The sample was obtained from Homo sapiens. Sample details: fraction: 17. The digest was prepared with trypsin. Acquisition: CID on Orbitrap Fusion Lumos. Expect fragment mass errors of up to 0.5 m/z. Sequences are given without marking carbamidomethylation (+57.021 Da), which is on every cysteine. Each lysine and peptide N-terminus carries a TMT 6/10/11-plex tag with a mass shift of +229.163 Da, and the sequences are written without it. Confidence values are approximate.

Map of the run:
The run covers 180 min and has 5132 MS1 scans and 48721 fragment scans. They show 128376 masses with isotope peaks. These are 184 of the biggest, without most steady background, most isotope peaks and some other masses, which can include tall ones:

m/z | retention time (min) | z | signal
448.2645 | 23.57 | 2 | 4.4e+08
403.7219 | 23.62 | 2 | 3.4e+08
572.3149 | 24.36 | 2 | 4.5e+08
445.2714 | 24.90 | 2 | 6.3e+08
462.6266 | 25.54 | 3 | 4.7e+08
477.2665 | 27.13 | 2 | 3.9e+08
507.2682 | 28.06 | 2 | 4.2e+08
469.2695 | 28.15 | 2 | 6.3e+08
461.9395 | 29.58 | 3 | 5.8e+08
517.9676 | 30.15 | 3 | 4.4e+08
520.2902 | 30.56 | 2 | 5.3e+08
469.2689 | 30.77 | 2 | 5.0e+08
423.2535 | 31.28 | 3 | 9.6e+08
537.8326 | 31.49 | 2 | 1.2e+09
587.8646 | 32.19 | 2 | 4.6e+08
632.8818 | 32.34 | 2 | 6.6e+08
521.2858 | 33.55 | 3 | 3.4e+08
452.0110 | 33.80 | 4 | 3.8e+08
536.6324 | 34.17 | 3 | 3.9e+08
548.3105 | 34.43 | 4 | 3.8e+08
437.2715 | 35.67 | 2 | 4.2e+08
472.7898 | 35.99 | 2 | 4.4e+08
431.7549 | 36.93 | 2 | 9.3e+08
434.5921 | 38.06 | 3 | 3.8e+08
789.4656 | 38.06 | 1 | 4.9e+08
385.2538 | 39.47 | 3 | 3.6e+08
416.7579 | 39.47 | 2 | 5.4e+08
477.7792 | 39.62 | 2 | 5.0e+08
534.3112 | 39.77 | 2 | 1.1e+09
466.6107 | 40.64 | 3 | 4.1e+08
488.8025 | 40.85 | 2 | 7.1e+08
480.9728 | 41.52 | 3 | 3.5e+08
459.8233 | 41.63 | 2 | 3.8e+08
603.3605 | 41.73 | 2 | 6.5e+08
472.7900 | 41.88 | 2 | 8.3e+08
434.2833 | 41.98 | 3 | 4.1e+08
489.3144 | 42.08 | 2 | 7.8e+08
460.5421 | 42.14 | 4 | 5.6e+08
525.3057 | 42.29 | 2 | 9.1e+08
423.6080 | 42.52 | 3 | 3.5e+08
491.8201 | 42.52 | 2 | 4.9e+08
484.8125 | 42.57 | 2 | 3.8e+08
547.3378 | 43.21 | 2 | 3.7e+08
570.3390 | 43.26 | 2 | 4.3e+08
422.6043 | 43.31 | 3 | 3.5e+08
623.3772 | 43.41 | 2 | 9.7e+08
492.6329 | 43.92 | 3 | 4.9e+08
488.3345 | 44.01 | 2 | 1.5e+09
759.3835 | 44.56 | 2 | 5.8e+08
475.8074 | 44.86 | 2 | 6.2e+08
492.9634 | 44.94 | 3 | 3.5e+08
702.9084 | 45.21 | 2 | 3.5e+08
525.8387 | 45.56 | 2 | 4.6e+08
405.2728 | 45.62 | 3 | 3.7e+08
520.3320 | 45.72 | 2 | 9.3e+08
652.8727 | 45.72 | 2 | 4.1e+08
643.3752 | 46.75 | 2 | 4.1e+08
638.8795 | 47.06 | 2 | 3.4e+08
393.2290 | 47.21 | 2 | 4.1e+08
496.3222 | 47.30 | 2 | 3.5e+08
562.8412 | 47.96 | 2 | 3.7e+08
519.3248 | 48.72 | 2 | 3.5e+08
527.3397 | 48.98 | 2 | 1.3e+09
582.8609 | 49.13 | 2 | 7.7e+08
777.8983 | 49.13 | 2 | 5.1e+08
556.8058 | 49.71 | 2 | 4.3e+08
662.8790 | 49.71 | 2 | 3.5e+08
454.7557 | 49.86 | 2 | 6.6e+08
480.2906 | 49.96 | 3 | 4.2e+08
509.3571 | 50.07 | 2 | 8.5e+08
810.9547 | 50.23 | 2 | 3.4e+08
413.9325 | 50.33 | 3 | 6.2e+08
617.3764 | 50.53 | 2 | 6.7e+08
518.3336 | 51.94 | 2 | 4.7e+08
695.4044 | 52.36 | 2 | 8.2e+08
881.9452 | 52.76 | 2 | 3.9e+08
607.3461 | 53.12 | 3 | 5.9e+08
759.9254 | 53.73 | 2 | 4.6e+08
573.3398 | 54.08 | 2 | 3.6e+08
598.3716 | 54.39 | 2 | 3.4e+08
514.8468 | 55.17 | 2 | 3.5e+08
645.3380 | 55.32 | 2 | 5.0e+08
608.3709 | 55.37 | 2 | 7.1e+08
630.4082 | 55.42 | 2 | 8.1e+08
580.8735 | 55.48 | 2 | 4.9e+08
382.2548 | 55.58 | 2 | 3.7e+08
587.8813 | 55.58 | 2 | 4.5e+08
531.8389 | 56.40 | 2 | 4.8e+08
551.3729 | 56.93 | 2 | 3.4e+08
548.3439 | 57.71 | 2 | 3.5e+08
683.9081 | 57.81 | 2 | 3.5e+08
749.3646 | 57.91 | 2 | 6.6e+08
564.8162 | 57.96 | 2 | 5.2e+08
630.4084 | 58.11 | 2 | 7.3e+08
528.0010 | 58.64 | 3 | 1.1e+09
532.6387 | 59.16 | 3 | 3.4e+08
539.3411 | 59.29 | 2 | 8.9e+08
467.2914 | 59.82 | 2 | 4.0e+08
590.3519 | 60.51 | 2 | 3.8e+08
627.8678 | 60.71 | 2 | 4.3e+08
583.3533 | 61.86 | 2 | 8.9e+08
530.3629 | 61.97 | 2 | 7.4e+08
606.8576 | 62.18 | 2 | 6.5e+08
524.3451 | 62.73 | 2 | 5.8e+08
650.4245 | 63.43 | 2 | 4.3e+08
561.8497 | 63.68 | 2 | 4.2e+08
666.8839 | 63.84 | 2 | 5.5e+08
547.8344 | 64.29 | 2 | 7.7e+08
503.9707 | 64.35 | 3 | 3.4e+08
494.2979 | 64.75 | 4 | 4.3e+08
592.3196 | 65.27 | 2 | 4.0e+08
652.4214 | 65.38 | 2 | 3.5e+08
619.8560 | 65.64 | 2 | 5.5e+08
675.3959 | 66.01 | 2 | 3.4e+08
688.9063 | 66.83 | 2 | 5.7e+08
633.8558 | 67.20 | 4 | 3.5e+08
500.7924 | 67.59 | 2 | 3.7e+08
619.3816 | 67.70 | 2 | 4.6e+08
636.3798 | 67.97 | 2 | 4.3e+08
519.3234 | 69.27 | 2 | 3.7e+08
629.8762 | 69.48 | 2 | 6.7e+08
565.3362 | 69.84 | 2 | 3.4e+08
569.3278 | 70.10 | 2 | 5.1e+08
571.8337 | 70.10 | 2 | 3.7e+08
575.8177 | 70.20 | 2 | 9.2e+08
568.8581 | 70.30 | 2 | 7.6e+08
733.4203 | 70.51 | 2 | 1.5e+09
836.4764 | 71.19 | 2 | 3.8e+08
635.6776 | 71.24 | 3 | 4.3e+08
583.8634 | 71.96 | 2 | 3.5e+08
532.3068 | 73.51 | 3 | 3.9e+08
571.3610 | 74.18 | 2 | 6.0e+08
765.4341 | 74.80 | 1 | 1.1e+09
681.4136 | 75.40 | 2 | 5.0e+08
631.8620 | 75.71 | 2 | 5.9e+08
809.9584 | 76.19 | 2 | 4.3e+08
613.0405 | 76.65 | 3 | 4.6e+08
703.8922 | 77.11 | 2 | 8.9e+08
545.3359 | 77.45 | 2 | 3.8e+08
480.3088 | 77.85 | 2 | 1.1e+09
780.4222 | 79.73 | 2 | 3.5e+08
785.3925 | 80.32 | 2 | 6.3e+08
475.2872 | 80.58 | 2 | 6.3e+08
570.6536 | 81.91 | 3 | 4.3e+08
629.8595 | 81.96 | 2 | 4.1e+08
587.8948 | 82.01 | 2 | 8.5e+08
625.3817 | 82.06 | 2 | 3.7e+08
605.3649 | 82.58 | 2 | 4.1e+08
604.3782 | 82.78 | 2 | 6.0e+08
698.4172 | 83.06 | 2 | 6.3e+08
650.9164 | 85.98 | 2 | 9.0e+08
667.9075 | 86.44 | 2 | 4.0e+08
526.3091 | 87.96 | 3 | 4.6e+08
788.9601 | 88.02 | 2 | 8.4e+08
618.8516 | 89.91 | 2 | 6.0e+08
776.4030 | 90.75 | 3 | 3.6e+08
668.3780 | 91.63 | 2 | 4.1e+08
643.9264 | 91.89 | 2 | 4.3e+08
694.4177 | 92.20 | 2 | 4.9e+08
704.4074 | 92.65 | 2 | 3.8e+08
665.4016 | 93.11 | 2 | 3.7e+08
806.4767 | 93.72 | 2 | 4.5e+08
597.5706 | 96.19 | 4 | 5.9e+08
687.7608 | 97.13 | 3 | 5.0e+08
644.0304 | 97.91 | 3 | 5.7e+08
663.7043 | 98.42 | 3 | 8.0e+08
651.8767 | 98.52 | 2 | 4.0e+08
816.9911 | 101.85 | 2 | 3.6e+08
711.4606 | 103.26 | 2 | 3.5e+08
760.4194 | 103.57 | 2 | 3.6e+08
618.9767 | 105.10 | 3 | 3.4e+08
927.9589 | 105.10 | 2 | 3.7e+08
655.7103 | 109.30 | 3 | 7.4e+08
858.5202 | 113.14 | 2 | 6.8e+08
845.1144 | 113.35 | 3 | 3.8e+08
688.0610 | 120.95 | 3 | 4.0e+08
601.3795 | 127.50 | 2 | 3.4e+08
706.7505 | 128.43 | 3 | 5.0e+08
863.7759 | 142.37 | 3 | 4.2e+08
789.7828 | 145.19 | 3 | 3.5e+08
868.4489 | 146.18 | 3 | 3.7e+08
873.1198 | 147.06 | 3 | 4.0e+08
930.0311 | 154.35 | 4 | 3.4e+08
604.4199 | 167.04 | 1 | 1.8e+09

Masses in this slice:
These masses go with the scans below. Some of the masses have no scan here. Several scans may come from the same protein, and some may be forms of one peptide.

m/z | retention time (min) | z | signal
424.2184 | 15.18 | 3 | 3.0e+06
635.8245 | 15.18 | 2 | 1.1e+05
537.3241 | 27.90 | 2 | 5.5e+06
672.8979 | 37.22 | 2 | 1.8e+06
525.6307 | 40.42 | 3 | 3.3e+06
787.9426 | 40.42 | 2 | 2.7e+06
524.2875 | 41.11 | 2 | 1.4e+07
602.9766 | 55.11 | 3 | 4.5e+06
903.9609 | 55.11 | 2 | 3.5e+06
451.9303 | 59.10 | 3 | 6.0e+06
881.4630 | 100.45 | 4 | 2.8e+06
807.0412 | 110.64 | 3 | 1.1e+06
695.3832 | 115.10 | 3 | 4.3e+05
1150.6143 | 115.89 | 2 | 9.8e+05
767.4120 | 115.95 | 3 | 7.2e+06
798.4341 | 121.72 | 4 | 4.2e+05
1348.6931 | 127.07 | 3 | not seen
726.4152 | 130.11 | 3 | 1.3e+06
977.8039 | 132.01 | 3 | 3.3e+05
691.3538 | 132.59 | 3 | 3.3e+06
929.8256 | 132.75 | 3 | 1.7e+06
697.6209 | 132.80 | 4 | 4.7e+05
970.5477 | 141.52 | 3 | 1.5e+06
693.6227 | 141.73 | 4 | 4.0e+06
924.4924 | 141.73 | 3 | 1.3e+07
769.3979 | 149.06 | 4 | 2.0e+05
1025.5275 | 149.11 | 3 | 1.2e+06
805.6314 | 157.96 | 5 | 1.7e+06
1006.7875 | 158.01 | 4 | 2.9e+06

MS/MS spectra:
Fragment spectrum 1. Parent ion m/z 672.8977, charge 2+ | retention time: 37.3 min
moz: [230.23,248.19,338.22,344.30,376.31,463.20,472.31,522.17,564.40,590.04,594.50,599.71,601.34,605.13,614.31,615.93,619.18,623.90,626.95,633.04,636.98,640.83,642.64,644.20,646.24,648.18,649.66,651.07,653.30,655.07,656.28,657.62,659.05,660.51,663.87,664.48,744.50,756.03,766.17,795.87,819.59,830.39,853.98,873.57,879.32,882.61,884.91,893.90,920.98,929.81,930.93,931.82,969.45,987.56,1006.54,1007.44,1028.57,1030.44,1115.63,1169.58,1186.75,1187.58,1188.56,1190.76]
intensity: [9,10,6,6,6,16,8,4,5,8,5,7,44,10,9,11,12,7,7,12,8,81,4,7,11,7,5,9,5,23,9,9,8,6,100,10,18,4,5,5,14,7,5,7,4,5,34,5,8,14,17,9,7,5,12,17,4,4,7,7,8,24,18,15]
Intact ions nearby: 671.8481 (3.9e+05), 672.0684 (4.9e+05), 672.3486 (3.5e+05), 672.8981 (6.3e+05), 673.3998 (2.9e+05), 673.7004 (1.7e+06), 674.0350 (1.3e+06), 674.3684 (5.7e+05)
Putative peptide: NQEAPISK (prob. 95%)
From: Protein TASOR 2 (TASOR2, Q5VWN6)
Peak annotations: b1 at 344.30 | y1 at 376.31 | y2 at 463.20 | b2 at 472.31 | b3 at 601.34 | prec-18^2 at 663.87 | y5 at 744.50 | y6 at 873.57 | b6 at 882.61 | b7 at 969.45

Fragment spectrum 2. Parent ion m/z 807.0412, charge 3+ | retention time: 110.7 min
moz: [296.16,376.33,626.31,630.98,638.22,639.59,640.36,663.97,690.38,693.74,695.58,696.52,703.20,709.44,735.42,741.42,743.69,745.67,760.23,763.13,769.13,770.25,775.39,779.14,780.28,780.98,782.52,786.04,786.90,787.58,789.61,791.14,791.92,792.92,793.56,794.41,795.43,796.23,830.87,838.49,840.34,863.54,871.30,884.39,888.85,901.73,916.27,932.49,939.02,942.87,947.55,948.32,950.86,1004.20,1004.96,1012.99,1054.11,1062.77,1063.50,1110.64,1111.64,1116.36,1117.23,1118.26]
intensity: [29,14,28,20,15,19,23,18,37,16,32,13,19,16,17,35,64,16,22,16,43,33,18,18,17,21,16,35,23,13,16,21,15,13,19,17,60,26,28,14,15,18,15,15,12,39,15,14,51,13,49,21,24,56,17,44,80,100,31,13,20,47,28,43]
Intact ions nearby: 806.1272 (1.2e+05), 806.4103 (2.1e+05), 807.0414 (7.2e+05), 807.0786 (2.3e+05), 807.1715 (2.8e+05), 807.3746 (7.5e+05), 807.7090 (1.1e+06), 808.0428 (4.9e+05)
Putative peptide: NQAFIEMNTEEAANTMVNY (prob. 90%)
From: Polypyrimidine tract-binding protein 1 (PTBP1, P26599)
Peak annotations: y2 at 296.16 | b9-18^2 at 630.98 | b4 at 690.38 | b10-18^2 at 695.58 | y6 at 741.42 | b11^2 at 769.13 | b12-18^2 or y7-17 at 795.43 | b6 at 932.49 | b15^2 at 947.55 | b16-18^2 at 1004.20 | b16^2 at 1012.99 | b17^2 at 1062.77 | b7 at 1063.50 | b18-18^2 at 1110.64

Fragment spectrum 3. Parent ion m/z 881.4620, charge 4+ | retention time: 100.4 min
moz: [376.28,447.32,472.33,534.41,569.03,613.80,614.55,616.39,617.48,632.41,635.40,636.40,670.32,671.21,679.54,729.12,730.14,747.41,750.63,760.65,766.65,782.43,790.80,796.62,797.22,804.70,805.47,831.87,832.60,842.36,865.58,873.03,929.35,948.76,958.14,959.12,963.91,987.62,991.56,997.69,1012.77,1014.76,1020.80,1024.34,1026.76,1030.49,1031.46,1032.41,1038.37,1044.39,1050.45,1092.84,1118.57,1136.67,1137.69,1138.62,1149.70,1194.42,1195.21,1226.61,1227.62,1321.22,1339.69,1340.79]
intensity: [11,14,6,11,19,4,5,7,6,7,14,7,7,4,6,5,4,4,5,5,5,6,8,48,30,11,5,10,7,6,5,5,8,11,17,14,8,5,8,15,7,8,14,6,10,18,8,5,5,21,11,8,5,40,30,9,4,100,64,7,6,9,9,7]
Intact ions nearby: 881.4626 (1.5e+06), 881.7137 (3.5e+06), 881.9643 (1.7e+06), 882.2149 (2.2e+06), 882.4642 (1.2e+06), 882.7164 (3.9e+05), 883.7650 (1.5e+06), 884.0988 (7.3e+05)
Putative peptide: AEWPSETPVLCQQCGGKPGVTFTSAK (prob. 99%)
From: (E3-independent) E2 ubiquitin-conjugating enzyme (UBE2O, Q9C0C9)
Peak annotations: y1 at 376.28 | y2 at 447.32 | y3 at 534.41 | y9^2 at 569.03 | b3 at 616.39 | y4 at 635.40 | y4 M+1 at 636.40 | y10^2 at 747.41 | y12^2 at 804.70 | y19^3 at 831.87 | b6 at 929.35 | y14^2 at 948.76 | y15^2 at 1012.77 | b7 at 1030.49 | b7 M+1 at 1031.46 | y9-18 at 1118.57 | y9 at 1136.67 | y9 M+1 at 1137.69 | b17^2 at 1194.42 | b9 at 1226.61 | b9 M+1 at 1227.62 | b10 at 1339.69 | b10 M+1 at 1340.79

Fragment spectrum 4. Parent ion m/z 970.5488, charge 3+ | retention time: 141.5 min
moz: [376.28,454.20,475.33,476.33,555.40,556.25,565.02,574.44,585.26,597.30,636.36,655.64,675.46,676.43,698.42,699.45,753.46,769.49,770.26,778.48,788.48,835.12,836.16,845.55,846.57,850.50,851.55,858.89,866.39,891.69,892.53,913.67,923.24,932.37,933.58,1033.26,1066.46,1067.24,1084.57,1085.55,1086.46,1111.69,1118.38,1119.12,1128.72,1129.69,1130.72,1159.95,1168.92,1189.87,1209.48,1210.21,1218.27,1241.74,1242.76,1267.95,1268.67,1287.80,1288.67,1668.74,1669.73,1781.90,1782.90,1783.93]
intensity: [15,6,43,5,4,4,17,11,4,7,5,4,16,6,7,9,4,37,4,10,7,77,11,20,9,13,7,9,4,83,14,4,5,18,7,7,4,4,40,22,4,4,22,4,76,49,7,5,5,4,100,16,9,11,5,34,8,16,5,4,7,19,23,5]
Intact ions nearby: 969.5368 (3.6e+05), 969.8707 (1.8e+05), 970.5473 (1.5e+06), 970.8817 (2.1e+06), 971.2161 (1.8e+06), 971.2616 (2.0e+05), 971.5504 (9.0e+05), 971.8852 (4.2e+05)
Putative peptide: EQYSISFPESSAIIPVSGITVVK (prob. 99%)
From: Grainyhead-like protein 2 homolog (GRHL2, Q6ISB3)
Peak annotations: y1 at 376.28 | y2 at 475.33 | y2 M+1 at 476.33 | y9^2 at 565.02 | y3 at 574.44 | y4 at 675.46 | y4 M+1 at 676.43 | b10^2 at 699.45 | b12-18^2 at 769.49 | b12^2 at 778.48 | y5 at 788.48 | b13^2 at 835.12 | y6 at 845.55 | y6 M+1 at 846.57 | b5 at 850.50 | b5 M+1 at 851.55 | b14^2 at 891.69 | y16^2 at 913.67 | b17^2 at 1033.26 | b7-18 at 1066.46 | b7 at 1084.57 | b7 M+1 at 1085.55 | y9-17 at 1111.69 | b19^2 at 1118.38 | y9 at 1128.72 | y9 M+1 at 1129.69 | b21-18^2 at 1209.48 | b21^2 at 1218.27 | y10 at 1241.74 | y10 M+1 at 1242.76 | b22^2 at 1267.95 | b13 at 1668.74 | b14 at 1781.90 | b14 M+1 at 1782.90

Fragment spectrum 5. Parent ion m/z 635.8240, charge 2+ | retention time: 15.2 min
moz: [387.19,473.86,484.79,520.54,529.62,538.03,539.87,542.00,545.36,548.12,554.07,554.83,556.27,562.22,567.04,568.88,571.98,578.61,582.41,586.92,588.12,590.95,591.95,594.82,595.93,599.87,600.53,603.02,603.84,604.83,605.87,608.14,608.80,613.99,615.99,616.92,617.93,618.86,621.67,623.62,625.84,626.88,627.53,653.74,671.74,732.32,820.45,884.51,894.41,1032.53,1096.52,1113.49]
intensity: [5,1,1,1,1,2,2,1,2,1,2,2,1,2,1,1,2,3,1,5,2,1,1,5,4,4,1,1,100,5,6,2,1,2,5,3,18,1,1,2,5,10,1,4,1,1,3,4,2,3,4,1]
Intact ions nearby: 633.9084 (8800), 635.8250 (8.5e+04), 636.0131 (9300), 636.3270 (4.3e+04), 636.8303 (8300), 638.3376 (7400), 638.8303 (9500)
Putative peptide: M(+15.99)LQHEPDR (prob. 95%)
From: Protein pelota homolog (PELO, Q9BRX2)
Peak annotations: y3 at 387.19 | prec-18^2 at 626.88 | b5 at 884.51 | b7 at 1096.52

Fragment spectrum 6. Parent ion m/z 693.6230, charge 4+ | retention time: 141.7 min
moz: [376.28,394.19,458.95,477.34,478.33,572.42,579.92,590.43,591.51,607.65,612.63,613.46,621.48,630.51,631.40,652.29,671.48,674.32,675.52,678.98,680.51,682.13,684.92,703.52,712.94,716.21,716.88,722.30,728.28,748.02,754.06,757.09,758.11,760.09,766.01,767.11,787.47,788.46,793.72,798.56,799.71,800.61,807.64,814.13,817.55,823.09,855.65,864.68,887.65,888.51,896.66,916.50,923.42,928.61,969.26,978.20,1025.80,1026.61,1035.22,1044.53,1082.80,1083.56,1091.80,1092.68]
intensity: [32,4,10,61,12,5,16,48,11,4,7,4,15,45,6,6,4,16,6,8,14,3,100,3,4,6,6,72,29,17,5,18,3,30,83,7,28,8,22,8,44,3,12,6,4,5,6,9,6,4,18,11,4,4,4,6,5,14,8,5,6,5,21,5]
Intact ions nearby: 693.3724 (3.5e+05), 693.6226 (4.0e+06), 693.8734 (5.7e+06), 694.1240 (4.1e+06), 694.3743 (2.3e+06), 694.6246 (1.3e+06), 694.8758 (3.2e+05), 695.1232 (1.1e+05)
Putative peptide: AEMIIEQNTDGVNFYNILTK (prob. 99%)
From: Retinoid-inducible serine carboxypeptidase (SCPEP1, Q9HB40)
Peak annotations: y1 at 376.28 | b6^2 at 458.95 | y2 at 477.34 | y2 M+1 at 478.33 | y3-18 at 572.42 | b8^2 at 579.92 | y3 at 590.43 | y3 M+1 at 591.51 | y8^2 at 621.48 | b9^2 at 630.51 | b4 at 674.32 | y4 at 703.52 | y11-18^2 at 748.02 | y11^2 or b12-18^2 at 757.09 | b12^2 at 766.01 | b5 at 787.47 | b5 M+1 at 788.46 | y12^2 at 807.64 | y5 at 817.55 | b13^2 at 823.09 | y13^2 at 864.68 | b14^2 at 896.66 | b6 at 916.50 | y14^2 at 928.61 | b16^2 at 1035.22 | b7 at 1044.53 | b17^2 at 1091.80

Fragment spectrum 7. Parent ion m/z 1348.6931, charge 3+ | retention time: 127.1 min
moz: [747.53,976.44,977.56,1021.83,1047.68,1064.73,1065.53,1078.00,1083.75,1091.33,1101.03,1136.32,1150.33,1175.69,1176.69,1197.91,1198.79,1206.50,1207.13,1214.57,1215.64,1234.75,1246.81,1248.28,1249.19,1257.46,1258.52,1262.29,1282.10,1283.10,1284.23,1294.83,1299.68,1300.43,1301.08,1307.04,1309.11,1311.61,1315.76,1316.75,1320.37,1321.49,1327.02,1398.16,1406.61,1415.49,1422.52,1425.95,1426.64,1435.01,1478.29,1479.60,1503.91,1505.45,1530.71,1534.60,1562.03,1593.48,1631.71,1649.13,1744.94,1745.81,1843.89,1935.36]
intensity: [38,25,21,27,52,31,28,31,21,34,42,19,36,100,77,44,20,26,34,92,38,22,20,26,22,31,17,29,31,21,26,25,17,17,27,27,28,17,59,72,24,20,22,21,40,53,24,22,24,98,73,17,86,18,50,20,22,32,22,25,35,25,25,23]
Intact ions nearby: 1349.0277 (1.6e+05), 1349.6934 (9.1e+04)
Putative peptide: QYLLTQAQPGPWEYHSAVLTSQTPEEICANIIR as its M+1 isotope (prob. 50%); alternatively QYLLTQAQ(+0.98)PGPWEYHSAVLTSQTPEEICANIIR (prob. 40%); alternatively QYLLTQ(+0.98)AQPGPWEYHSAVLTSQTPEEICANIIR (prob. 5%)
The extra dalton could be deamidation or an isotope peak.
From: GTPase Era, mitochondrial (ERAL1, O75616)
Peak annotations, taking the likeliest candidate: b4 at 747.53 | b15^2 at 1021.83 | b7 at 1047.68 | b17^2 at 1101.03 | b18^2 at 1150.33 | b8 at 1175.69 | b8 M+1 at 1176.69 | b19-18^2 at 1197.91 | b19^2 at 1207.13 | y10 at 1214.57 | y10 M+1 at 1215.64 | b20-18^2 at 1248.28 | b20^2 at 1257.46 | y22^2 at 1309.11 | y11 at 1315.76 | b23^2 at 1415.49 | y25^2 at 1435.01 | y13 at 1530.71 | y27^2 at 1534.60 | y14 at 1631.71 | y29^2 or b27^2 at 1649.13 | y15 at 1744.94 | y15 M+1 at 1745.81 | y16 or y32^2 at 1843.89 | b32^2 at 1935.36

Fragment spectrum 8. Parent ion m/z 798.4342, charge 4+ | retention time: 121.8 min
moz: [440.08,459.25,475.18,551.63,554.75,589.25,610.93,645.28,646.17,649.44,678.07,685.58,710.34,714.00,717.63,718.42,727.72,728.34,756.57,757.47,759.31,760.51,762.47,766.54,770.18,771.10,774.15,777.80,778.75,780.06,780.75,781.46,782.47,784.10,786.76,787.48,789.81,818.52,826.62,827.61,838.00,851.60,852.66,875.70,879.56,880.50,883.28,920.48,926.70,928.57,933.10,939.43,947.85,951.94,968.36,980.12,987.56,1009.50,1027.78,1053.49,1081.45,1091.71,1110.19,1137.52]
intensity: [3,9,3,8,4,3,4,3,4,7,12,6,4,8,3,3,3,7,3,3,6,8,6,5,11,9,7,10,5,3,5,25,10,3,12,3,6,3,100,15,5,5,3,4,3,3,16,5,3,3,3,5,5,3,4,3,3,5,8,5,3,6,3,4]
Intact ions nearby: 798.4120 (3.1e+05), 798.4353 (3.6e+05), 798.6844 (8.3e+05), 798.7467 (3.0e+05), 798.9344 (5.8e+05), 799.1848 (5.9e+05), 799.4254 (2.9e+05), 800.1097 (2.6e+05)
Putative peptide: QTPPQPMQCELPTVPVQIGSHFLK (prob. 90%)
From: Granule associated Rac and RHOG effector protein 1 (GARRE1, O15063)
Peak annotations: b2 at 459.25 | y10^2 at 678.07 | b10^2 at 714.00 | y12^2 at 777.80 | b5 at 781.46 | b5 M+1 at 782.47 | y13^2 at 826.62 | y14^2 at 883.28 | b7 at 1009.50 | y16^2 at 1027.78

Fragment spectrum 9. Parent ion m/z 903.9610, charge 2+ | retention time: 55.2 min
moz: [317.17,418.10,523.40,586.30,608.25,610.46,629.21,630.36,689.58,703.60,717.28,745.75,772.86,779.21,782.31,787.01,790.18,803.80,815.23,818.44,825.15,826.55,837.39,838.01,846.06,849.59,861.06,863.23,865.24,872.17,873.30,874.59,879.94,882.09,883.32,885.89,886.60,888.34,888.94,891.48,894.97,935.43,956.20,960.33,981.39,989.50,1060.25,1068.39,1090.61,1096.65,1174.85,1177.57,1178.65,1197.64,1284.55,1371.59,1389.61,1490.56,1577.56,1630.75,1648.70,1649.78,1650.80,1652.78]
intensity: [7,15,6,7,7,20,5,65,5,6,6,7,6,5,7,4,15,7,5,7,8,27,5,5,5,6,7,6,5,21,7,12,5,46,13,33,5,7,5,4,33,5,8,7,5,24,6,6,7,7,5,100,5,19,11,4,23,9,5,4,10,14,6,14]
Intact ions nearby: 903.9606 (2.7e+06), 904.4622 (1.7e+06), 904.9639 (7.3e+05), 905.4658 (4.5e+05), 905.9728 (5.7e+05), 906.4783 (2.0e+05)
Putative peptide: STPDSTYSESFK (prob. 99%)
From: Grainyhead-like protein 2 homolog (GRHL2, Q6ISB3)
Peak annotations: b1 at 317.17 | b2 at 418.10 | y2 at 523.40 | y3 at 610.46 | b4 at 630.36 | b5 at 717.28 | y11^2 at 745.75 | b6 at 818.44 | y5 at 826.55 | prec-18^2 at 894.97 | b7 at 981.39 | y6 at 989.50 | b8 at 1068.39 | y7 at 1090.61 | y8 at 1177.57 | y8 M+1 at 1178.65 | b9 at 1197.64 | b10 at 1284.55 | y10-18 at 1371.59 | y10 at 1389.61 | y11 at 1490.56

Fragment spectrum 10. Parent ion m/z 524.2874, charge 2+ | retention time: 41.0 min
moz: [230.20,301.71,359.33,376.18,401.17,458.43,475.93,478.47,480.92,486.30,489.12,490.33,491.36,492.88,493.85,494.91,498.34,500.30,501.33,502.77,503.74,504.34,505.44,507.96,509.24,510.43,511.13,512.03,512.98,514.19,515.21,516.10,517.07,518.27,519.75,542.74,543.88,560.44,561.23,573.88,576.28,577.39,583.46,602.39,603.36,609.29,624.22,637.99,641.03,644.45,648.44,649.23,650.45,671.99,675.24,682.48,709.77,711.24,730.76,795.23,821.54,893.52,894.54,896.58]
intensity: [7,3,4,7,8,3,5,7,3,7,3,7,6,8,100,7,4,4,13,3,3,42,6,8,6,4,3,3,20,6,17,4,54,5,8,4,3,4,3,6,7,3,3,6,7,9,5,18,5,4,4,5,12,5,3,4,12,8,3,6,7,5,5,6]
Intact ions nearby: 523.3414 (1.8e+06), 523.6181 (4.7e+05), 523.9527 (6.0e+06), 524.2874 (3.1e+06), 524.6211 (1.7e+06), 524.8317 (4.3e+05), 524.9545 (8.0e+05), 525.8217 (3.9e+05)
Putative peptide: unknown

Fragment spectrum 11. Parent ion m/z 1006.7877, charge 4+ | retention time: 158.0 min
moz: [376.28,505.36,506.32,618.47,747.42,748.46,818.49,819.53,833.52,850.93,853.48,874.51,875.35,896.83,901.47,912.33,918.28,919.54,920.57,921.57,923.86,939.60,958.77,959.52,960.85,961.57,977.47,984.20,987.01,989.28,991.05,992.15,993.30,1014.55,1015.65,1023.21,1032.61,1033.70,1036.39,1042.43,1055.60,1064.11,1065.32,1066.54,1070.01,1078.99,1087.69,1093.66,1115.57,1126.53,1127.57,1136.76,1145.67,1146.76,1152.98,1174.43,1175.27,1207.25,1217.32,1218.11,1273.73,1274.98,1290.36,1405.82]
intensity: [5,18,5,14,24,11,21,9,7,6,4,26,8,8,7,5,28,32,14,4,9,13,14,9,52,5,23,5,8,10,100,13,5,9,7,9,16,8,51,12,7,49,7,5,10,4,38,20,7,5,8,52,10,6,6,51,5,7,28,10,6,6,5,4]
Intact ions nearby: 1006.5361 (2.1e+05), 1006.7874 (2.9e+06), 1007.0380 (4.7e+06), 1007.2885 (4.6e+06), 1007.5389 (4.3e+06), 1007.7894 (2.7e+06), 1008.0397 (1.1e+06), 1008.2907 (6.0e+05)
Putative peptide: YLPELM(+15.99)AEKDSLDPSFTHAMQLLTAEIEK (prob. 95%); alternatively YLPELMAEKDSLDPSFTHAM(+15.99)QLLTAEIEK (prob. 5%)
These differ only in where the modification sits.
From: KH domain-containing, RNA-binding, signal transduction-associated protein 1 (KHDRBS1, Q07666)
Peak annotations, taking the likeliest candidate: y1 at 376.28 | y2 at 505.36 | y3 at 618.47 | y4 at 747.42 | y4 M+1 at 748.46 | y5 at 818.49 | y5 M+1 at 819.53 | b19^3 at 874.51 | y6-18 at 901.47 | y6 at 919.54 | y6 M+1 at 920.57 | b21^3 at 960.85 | y16^2 at 1023.21 | y7 at 1032.61 | y7 M+1 at 1033.70 | y8 at 1145.67 | y8 M+1 at 1146.76 | b28^3 at 1217.32 | y9 at 1273.73

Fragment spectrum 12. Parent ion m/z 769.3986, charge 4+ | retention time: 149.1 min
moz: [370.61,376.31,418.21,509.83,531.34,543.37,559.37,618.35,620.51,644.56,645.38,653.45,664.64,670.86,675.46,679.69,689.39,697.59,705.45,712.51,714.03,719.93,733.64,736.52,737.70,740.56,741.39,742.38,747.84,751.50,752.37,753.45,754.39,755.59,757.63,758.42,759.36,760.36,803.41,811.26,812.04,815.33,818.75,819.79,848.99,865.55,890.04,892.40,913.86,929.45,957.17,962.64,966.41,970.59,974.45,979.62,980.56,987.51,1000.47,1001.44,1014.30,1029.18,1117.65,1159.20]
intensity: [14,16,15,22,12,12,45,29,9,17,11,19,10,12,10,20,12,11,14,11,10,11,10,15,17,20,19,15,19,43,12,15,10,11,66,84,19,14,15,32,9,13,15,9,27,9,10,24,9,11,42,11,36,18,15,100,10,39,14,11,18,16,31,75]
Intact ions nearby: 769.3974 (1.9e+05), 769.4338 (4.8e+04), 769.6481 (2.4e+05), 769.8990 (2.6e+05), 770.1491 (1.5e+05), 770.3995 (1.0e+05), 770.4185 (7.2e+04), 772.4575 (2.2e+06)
Putative peptide: LISSQPYVPVEFADFSVYNASLENR (prob. 90%)
From: Kinesin-like protein KIF13A (KIF13A, Q9H1H9)
Peak annotations: y3 at 418.21 | y4 at 531.34 | b3 at 543.37 | b8^2 at 559.37 | y5 at 618.35 | y6 at 689.39 | b5 at 758.42 | b5 M+1 at 759.36 | y7 at 803.41 | y8 at 966.41 | y17^2 at 979.62 | b7-18 at 1000.47 | b7-18 M+1 at 1001.44 | y18^2 at 1029.18 | b8 at 1117.65 | y20^2 at 1159.20

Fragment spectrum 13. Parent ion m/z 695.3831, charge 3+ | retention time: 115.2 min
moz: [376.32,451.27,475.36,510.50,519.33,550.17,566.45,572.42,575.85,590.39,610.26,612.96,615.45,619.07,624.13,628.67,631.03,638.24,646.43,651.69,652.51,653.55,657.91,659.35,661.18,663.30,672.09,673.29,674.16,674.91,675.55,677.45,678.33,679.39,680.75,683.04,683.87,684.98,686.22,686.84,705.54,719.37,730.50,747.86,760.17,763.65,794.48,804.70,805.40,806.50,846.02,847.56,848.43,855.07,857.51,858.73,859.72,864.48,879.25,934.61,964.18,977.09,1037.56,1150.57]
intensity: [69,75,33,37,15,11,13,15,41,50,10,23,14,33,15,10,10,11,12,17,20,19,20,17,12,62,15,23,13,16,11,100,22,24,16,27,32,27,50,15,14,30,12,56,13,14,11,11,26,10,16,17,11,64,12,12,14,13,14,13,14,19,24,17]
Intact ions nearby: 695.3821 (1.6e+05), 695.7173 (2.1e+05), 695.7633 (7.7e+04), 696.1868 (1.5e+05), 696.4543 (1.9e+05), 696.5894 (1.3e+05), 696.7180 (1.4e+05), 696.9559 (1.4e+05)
Putative peptide: EIFM(+15.99)LSALSQEDVK (prob. 99%)
From: GTPase Era, mitochondrial (ERAL1, O75616)
Peak annotations: y1 at 376.32 | y2 at 475.36 | b7-18^2 at 510.50 | b7^2 at 519.33 | b8^2 at 575.85 | y3 at 590.39 | y4 at 719.37 | b11^2 at 747.86 | b12^2 at 805.40 | y5 at 847.56 | y5 M+1 at 848.43 | b13^2 at 855.07 | y6 at 934.61 | b7 at 1037.56 | b8 at 1150.57

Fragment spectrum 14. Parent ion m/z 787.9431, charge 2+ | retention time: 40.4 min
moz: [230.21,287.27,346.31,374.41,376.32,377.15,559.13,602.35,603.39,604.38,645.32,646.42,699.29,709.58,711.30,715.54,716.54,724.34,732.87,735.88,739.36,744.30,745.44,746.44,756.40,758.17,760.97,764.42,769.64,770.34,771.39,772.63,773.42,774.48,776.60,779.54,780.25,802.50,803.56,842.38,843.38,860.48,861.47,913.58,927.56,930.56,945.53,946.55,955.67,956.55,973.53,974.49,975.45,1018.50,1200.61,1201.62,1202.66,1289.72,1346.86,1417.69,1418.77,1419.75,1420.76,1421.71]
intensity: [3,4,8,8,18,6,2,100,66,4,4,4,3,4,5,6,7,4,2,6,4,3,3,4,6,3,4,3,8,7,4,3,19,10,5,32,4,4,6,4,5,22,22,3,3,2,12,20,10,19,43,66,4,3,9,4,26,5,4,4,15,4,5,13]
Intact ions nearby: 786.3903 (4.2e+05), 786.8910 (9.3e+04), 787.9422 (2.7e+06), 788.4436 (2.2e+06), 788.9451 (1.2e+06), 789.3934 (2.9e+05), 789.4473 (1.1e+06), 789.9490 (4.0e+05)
Putative peptide: GSPSSQSIPEK (prob. 99%)
From: Kinesin-like protein KIF13A (KIF13A, Q9H1H9)
Peak annotations: b1 at 287.27 | a2 at 346.31 | y1 at 376.32 | y1 M+1 at 377.15 | y3 at 602.35 | b5 at 645.32 | y4 at 715.54 | a6 at 745.44 | b6-17 at 756.40 | b6 at 773.42 | b6 M+1 at 774.48 | y5 at 802.50 | b7-18 at 842.38 | b7-17 at 843.38 | b7 at 860.48 | y6-17 at 913.58 | y6 at 930.56 | a8 at 945.53 | b8-18 at 955.67 | b8-17 at 956.55 | b8 at 973.53

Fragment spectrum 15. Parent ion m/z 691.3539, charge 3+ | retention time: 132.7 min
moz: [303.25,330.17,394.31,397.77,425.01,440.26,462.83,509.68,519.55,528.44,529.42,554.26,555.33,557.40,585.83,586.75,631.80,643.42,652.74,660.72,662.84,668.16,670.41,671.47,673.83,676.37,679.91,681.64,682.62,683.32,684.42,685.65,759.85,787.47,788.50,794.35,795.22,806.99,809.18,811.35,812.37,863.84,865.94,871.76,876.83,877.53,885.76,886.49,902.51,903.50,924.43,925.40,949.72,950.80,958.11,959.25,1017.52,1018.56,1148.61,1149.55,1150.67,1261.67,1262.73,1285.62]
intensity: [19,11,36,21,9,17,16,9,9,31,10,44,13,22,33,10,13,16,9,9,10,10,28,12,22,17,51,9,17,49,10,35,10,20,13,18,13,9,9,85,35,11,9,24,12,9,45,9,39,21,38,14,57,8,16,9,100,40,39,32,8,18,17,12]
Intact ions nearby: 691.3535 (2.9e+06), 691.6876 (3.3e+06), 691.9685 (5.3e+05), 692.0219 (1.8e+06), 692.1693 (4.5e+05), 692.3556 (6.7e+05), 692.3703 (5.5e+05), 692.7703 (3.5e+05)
Putative peptide: ILTMVDDMLQENHQR (prob. 99%)
From: V-type proton ATPase subunit H (ATP6V1H, Q9UI12)
Peak annotations: y2 at 303.25 | y3 at 440.26 | y7^2 at 462.83 | y8^2 at 528.44 | y4 at 554.26 | y4 M+1 at 555.33 | b3 at 557.40 | y9^2 at 585.83 | b9^2 at 631.80 | y10^2 at 643.42 | b4-18 at 670.41 | b4-18 M+1 at 671.47 | y5 at 683.32 | y5 M+1 at 684.42 | prec-18^3 at 685.65 | b11^2 at 759.85 | b5 at 787.47 | b5 M+1 at 788.50 | y6-17 at 794.35 | y13^2 at 809.18 | y6 at 811.35 | y6 M+1 at 812.37 | b13^2 at 885.76 | b6 at 902.51 | b6 M+1 at 903.50 | y7 at 924.43 | y7 M+1 at 925.40 | b14^2 at 949.72 | b7 at 1017.52 | b7 M+1 at 1018.56 | b8 at 1148.61 | b8 M+1 at 1149.55 | b9 at 1261.67 | b9 M+1 at 1262.73 | y10 at 1285.62

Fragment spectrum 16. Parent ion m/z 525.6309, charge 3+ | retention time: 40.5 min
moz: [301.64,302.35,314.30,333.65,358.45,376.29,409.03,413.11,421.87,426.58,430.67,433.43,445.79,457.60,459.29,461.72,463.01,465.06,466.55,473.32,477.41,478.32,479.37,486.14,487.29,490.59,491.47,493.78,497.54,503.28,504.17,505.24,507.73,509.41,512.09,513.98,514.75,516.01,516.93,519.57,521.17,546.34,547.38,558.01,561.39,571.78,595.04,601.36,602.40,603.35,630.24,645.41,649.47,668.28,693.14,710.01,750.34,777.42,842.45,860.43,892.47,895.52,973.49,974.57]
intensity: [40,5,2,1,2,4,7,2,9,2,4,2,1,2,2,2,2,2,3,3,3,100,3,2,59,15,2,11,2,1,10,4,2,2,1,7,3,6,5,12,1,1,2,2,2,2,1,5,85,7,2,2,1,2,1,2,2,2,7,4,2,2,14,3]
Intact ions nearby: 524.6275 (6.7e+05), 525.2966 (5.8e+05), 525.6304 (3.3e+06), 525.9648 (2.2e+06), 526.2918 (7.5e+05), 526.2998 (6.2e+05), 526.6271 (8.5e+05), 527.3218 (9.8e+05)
The same neutral mass as scan 14, in a different charge state and at about the same time. The peaks in common include scan 14's b5, b7, b8, y1 and y3.
Putative peptide: GSPSSQSIPEK (prob. 99%)
From: Kinesin-like protein KIF13A (KIF13A, Q9H1H9)
Peak annotations: y3^2 at 301.64 | y1 at 376.29 | b7-18^2 at 421.87 | b7^2 at 430.67 | b8-18^2 at 478.32 | b8^2 at 487.29 | prec-18^3 at 519.57 | y9^2 at 601.36 | y3 at 602.40 | y3 M+1 at 603.35 | b5 at 645.41 | b7-18 at 842.45 | b7 at 860.43 | b8 at 973.49 | b8 M+1 at 974.57

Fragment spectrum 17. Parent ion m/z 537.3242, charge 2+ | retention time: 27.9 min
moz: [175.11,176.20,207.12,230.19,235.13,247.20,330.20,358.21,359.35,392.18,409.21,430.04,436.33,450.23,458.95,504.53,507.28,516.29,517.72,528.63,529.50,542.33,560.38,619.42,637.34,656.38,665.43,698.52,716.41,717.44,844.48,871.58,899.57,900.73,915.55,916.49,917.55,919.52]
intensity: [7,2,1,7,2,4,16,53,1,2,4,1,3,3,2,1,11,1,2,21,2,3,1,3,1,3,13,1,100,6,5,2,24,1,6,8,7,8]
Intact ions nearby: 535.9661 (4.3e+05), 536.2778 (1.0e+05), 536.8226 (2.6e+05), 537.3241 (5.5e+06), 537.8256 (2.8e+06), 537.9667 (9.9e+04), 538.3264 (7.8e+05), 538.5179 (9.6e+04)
Putative peptide: QPPLPHR (prob. 90%)
From: KH domain-containing, RNA-binding, signal transduction-associated protein 1 (KHDRBS1, Q07666)
Peak annotations: y1 at 175.11 | a1 at 330.20 | b1 at 358.21 | b1 M+1 at 359.35 | y3-17 at 392.18 | y3 at 409.21 | b6^2 at 450.23 | prec-18^2 at 528.63 | y5 at 619.42 | b4 at 665.43 | y6 at 716.41 | y6 M+1 at 717.44 | b6 at 899.57 | b6 M+1 at 900.73

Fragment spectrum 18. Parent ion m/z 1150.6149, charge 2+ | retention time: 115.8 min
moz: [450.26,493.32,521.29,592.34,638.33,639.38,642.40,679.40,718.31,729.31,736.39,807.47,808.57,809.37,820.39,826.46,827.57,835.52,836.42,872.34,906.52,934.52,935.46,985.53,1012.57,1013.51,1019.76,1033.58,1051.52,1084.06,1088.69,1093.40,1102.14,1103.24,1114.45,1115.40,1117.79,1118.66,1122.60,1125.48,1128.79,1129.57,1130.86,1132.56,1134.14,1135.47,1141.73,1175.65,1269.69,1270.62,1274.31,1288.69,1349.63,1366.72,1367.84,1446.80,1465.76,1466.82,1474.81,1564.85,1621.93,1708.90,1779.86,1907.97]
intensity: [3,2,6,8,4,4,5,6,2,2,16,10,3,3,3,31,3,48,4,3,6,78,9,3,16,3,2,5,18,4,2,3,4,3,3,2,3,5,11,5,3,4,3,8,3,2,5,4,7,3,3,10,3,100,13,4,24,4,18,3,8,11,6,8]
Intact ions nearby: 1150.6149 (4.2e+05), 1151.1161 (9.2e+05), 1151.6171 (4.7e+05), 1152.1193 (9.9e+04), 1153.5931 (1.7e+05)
Putative peptide: YGAASGVVPGSLWPSPEQLR (prob. 99%)
From: Large ribosomal subunit protein mL64 (GADD45GIP1, Q8TAE8)
Peak annotations: b2 at 450.26 | a3 at 493.32 | b3 at 521.29 | b4 at 592.34 | y5 at 642.40 | b5 at 679.40 | b6-18 at 718.31 | y6 at 729.31 | b6 at 736.39 | a7 at 807.47 | y7 at 826.46 | y7 M+1 at 827.57 | b7 at 835.52 | b7 M+1 at 836.42 | a8 at 906.52 | b8 at 934.52 | b8 M+1 at 935.46 | y8 at 1012.57 | b10 at 1088.69 | y9 at 1125.48 | prec-18^2 at 1141.73 | b11 at 1175.65 | y11 at 1269.69 | b12 at 1288.69 | y12-17 at 1349.63 | y12 at 1366.72 | y12 M+1 at 1367.84 | a13 at 1446.80 | y13 at 1465.76 | y13 M+1 at 1466.82 | b13 at 1474.81 | y14 at 1564.85 | y15 at 1621.93 | y16 at 1708.90 | y17 at 1779.86 | y19 at 1907.97

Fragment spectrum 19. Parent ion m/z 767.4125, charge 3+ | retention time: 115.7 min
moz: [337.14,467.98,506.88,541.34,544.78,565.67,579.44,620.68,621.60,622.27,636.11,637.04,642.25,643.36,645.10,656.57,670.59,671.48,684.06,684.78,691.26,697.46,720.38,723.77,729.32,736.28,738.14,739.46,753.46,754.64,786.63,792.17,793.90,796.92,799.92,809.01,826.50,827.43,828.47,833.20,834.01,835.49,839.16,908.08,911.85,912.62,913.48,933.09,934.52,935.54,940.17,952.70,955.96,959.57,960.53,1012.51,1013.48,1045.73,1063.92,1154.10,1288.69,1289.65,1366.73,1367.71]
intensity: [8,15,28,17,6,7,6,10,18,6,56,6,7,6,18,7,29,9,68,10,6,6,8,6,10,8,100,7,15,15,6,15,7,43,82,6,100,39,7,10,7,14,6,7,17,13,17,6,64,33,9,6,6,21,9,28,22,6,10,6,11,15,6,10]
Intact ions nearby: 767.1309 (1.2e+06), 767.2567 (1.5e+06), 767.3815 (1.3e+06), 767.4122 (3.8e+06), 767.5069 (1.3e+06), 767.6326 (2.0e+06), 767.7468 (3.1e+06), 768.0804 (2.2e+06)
Same neutral mass as scan 18, in a different charge state and at about the same time. The peaks in common include that scan's b7, b8, b12, y5, y6, y7, y8 and y12.
Putative peptide: YGAASGVVPGSLWPSPEQLR (prob. 90%)
From: Large ribosomal subunit protein mL64 (GADD45GIP1, Q8TAE8)
Peak annotations: b8^2 at 467.98 | y8^2 at 506.88 | b10^2 at 544.78 | b11-18^2 at 579.44 | y5 at 642.25 | b12^2 at 645.10 | y12^2 at 684.06 | y6 at 729.32 | b6 at 736.28 | b13^2 at 738.14 | b14^2 at 786.63 | y7 at 826.50 | y7 M+1 at 827.43 | b7 at 835.49 | b8 at 934.52 | b8 M+1 at 935.54 | y8 at 1012.51 | y8 M+1 at 1013.48 | b19^2 at 1063.92 | b12 at 1288.69 | y12 at 1366.73

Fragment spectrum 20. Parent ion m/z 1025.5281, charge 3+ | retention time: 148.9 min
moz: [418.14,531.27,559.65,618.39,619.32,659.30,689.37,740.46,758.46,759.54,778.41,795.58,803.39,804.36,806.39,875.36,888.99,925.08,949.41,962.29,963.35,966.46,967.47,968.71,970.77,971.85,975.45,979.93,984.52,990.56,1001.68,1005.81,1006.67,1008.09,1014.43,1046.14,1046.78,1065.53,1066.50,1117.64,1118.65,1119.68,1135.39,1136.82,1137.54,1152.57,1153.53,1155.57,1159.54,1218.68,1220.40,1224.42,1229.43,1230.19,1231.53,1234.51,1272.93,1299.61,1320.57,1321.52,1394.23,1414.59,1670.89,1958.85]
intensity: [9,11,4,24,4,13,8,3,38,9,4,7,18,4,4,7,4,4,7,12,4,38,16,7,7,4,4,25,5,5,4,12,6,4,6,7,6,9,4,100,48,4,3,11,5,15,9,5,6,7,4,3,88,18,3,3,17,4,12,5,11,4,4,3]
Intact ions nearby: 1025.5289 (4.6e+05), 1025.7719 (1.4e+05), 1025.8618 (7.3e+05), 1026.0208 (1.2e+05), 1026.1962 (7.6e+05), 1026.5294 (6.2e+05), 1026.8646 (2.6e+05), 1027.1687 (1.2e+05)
The same neutral mass as scan 12, at another charge and at about the same time. Shared peaks include scan 12's y3, y4, y5, y6, y7, y8, y17^2 and y20^2.
Putative peptide: LISSQPYVPVEFADFSVYNASLENR (prob. 99%)
From: Kinesin-like protein KIF13A (KIF13A, Q9H1H9)
Peak annotations: y3 at 418.14 | y4 at 531.27 | y5 at 618.39 | y5 M+1 at 619.32 | y6 at 689.37 | b5-18 at 740.46 | b5 at 758.46 | b5 M+1 at 759.54 | b12^2 at 795.58 | y7 at 803.39 | y7 M+1 at 804.36 | y8-17 at 949.41 | b15^2 at 962.29 | y8 at 966.46 | y8 M+1 at 967.47 | y17^2 at 979.93 | a7 at 990.56 | b16^2 at 1005.81 | b17-18^2 at 1046.14 | y9 at 1065.53 | y9 M+1 at 1066.50 | b8 at 1117.64 | b8 M+1 at 1118.65 | b18^2 at 1136.82 | y10 at 1152.57 | y10 M+1 at 1153.53 | y20^2 at 1159.54 | b20^2 at 1229.43 | b21^2 at 1272.93 | y11 at 1299.61 | b22-18^2 or b22-17^2 at 1320.57 | y12 at 1414.59

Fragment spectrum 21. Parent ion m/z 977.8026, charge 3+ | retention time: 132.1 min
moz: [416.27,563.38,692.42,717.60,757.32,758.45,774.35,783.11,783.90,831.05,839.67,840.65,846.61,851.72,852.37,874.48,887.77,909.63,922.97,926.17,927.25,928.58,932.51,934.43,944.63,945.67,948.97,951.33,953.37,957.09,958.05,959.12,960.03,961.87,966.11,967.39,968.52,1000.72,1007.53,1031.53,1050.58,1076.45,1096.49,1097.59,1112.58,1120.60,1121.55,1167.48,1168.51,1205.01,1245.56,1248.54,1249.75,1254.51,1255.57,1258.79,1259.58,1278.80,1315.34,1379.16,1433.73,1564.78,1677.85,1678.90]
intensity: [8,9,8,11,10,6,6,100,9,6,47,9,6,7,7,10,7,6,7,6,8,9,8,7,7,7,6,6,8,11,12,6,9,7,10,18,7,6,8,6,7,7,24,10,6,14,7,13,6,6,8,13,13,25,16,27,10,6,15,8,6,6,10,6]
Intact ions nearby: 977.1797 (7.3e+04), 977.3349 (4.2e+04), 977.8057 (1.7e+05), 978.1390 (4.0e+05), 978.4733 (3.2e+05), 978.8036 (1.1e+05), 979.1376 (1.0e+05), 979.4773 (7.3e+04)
Putative peptide: VNWQSYLQGQMISAEDCEFIQR (prob. 99%)
From: V-type proton ATPase subunit H (ATP6V1H, Q9UI12)
Peak annotations: y3 at 416.27 | y4 at 563.38 | y5 at 692.42 | b4 at 757.32 | b4 M+1 at 758.45 | b11^2 at 783.11 | b12^2 at 839.67 | y6 at 852.37 | b14-18^2 at 909.63 | y7 at 967.39 | y7 M+1 at 968.52 | b6 at 1007.53 | b16-18^2 at 1031.53 | y8 at 1096.49 | y8 M+1 at 1097.59 | b7 at 1120.60 | b7 M+1 at 1121.55 | y9 at 1167.48 | y9 M+1 at 1168.51 | y20^2 at 1245.56 | b8 at 1248.54 | b19-18^2 at 1249.75 | y10 at 1254.51 | y10 M+1 at 1255.57 | b19^2 at 1258.79 | b20^2 at 1315.34 | b21^2 at 1379.16 | b10 at 1433.73 | b11 at 1564.78 | b12 at 1677.85 | b12 M+1 at 1678.90

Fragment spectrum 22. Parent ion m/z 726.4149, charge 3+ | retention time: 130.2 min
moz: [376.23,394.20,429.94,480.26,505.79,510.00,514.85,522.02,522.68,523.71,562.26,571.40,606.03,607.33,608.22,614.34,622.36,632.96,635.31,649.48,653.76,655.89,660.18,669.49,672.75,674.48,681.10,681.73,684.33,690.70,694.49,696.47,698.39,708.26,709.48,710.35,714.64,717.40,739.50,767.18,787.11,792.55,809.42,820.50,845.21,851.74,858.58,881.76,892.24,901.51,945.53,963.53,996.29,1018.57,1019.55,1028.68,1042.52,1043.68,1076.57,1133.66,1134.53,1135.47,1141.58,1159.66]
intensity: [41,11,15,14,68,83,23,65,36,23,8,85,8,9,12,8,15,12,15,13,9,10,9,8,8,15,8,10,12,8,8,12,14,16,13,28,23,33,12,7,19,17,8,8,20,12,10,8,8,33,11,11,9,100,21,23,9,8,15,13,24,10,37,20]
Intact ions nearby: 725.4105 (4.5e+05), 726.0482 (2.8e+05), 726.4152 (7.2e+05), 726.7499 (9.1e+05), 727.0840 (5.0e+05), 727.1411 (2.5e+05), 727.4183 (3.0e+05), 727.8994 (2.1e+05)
Putative peptide: EMALLATSLPEGIM(+15.99)VK (prob. 99%)
From: (E3-independent) E2 ubiquitin-conjugating enzyme (UBE2O, Q9C0C9)
Peak annotations: y1 at 376.23 | y7^2 at 510.00 | b8-18^2 at 514.85 | b9-18^2 at 571.40 | y3 at 622.36 | b4 at 674.48 | b11-18^2 at 684.33 | y4-18 at 717.40 | y5 at 792.55 | b6 at 858.58 | b15^2 at 901.51 | y7 at 1018.57 | y7 M+1 at 1019.55 | b9 at 1159.66

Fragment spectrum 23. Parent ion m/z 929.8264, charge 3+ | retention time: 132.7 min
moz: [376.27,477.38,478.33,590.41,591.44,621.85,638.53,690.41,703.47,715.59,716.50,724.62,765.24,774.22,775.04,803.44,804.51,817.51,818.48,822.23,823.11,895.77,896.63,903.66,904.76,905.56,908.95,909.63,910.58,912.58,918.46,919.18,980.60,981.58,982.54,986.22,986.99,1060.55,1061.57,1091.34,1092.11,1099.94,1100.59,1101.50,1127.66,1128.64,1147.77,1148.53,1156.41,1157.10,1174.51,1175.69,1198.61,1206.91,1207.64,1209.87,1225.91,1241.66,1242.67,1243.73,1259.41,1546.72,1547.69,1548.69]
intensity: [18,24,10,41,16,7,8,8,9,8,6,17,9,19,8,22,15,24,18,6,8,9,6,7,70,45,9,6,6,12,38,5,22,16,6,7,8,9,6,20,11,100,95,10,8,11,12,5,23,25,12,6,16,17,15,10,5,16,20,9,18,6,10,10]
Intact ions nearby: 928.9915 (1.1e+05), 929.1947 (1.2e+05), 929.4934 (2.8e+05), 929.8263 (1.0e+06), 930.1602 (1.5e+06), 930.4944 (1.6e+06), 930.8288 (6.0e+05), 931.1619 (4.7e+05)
Compared with scan 6, this peptide measures about 15.99 Da heavier. Shared peaks include that scan's y1, y2, y3, y4, y5 and y8^2. Shifted by that mass, divided by the ion's charge: that scan's b4 to 690.41, b5 to 803.44, b7 to 1060.55, b12^2 to 774.22, b14^2 to 904.76.
Putative peptide: AEM(+15.99)IIEQNTDGVNFYNILTK (prob. 99%)
From: Retinoid-inducible serine carboxypeptidase (SCPEP1, Q9HB40)
Peak annotations: y1 at 376.27 | y2 at 477.38 | y2 M+1 at 478.33 | y3 at 590.41 | y3 M+1 at 591.44 | y8^2 at 621.85 | b4 at 690.41 | y4 at 703.47 | b11^2 at 724.62 | b12^2 at 774.22 | b5 at 803.44 | y5 at 817.51 | b14^2 at 904.76 | y6 at 980.60 | y6 M+1 at 981.58 | b15^2 at 986.22 | b7 at 1060.55 | b7 M+1 at 1061.57 | b17^2 at 1099.94 | y7 at 1127.66 | b18^2 at 1156.41 | b8 at 1174.51 | b8 M+1 at 1175.69 | b19^2 at 1206.91 | y8 at 1241.66 | b12 at 1546.72

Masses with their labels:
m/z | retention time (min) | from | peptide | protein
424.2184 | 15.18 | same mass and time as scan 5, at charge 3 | M(+15.99)LQHEPDR | PELO
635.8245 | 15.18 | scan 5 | M(+15.99)LQHEPDR | PELO
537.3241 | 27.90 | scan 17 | QPPLPHR | KHDRBS1
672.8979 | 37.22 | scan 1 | NQEAPISK | TASOR2
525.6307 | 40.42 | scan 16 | GSPSSQSIPEK | KIF13A
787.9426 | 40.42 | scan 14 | GSPSSQSIPEK | KIF13A
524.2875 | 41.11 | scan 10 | unknown | -
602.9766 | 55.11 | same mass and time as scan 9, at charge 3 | STPDSTYSESFK | GRHL2
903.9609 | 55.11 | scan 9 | STPDSTYSESFK | GRHL2
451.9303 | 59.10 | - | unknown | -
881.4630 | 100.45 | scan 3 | AEWPSETPVLCQQCGGKPGVTFTSAK | UBE2O
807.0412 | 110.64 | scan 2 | NQAFIEMNTEEAANTMVNY | PTBP1
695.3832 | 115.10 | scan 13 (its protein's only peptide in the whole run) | EIFM(+15.99)LSALSQEDVK | ERAL1 (rests on one peptide)
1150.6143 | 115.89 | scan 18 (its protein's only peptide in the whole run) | YGAASGVVPGSLWPSPEQLR | GADD45GIP1 (rests on one peptide)
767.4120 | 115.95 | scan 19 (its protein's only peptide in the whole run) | YGAASGVVPGSLWPSPEQLR | GADD45GIP1 (rests on one peptide)
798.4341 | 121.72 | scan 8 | QTPPQPMQCELPTVPVQIGSHFLK | GARRE1
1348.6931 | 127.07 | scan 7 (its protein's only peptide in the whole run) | QYLLTQAQPGPWEYHSAVLTSQTPEEICANIIR as its M+1 isotope (uncertain) | ERAL1 (rests on one peptide)
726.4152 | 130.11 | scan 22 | EMALLATSLPEGIM(+15.99)VK | UBE2O
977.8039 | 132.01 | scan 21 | VNWQSYLQGQMISAEDCEFIQR | ATP6V1H
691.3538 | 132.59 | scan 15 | ILTMVDDMLQENHQR | ATP6V1H
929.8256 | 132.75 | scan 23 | AEM(+15.99)IIEQNTDGVNFYNILTK | SCPEP1
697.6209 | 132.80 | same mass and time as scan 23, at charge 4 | AEM(+15.99)IIEQNTDGVNFYNILTK | SCPEP1
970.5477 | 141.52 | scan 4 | EQYSISFPESSAIIPVSGITVVK | GRHL2
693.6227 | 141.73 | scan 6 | AEMIIEQNTDGVNFYNILTK | SCPEP1
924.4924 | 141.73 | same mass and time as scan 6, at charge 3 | AEMIIEQNTDGVNFYNILTK | SCPEP1
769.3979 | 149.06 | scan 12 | LISSQPYVPVEFADFSVYNASLENR | KIF13A
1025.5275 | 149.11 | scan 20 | LISSQPYVPVEFADFSVYNASLENR | KIF13A
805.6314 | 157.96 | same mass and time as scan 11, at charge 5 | YLPELM(+15.99)AEKDSLDPSFTHAMQLLTAEIEK (site uncertain) | KHDRBS1
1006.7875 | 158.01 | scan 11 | YLPELM(+15.99)AEKDSLDPSFTHAMQLLTAEIEK (site uncertain) | KHDRBS1

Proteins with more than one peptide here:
- Scans 3 and 22: 2 peptides of (E3-independent) E2 ubiquitin-conjugating enzyme (UBE2O, Q9C0C9). These scans cover residues 900-925 and 961-976 of its 1292 residues.
- Scans 4 and 9: 2 peptides of Grainyhead-like protein 2 homolog (GRHL2, Q6ISB3). These scans cover residues 137-159 and 210-221 of its 625 residues.
- Scans 7 and 13: 2 peptides of GTPase Era, mitochondrial (ERAL1, O75616). These scans cover residues 304-317 and 321-353 of its 437 residues.
- Scans 11 and 17: 2 peptides of KH domain-containing, RNA-binding, signal transduction-associated protein 1 (KHDRBS1, Q07666). These scans cover residues 37-43 and 103-131 of its 443 residues.
- Scans 12, 14, 16 and 20: 2 peptides of Kinesin-like protein KIF13A (KIF13A, Q9H1H9). These scans cover residues 1543-1567 and 1678-1688 of its 1805 residues.
- Scans 15 and 21: 2 peptides of V-type proton ATPase subunit H (ATP6V1H, Q9UI12). These scans cover residues 31-52 and 93-107 of its 483 residues.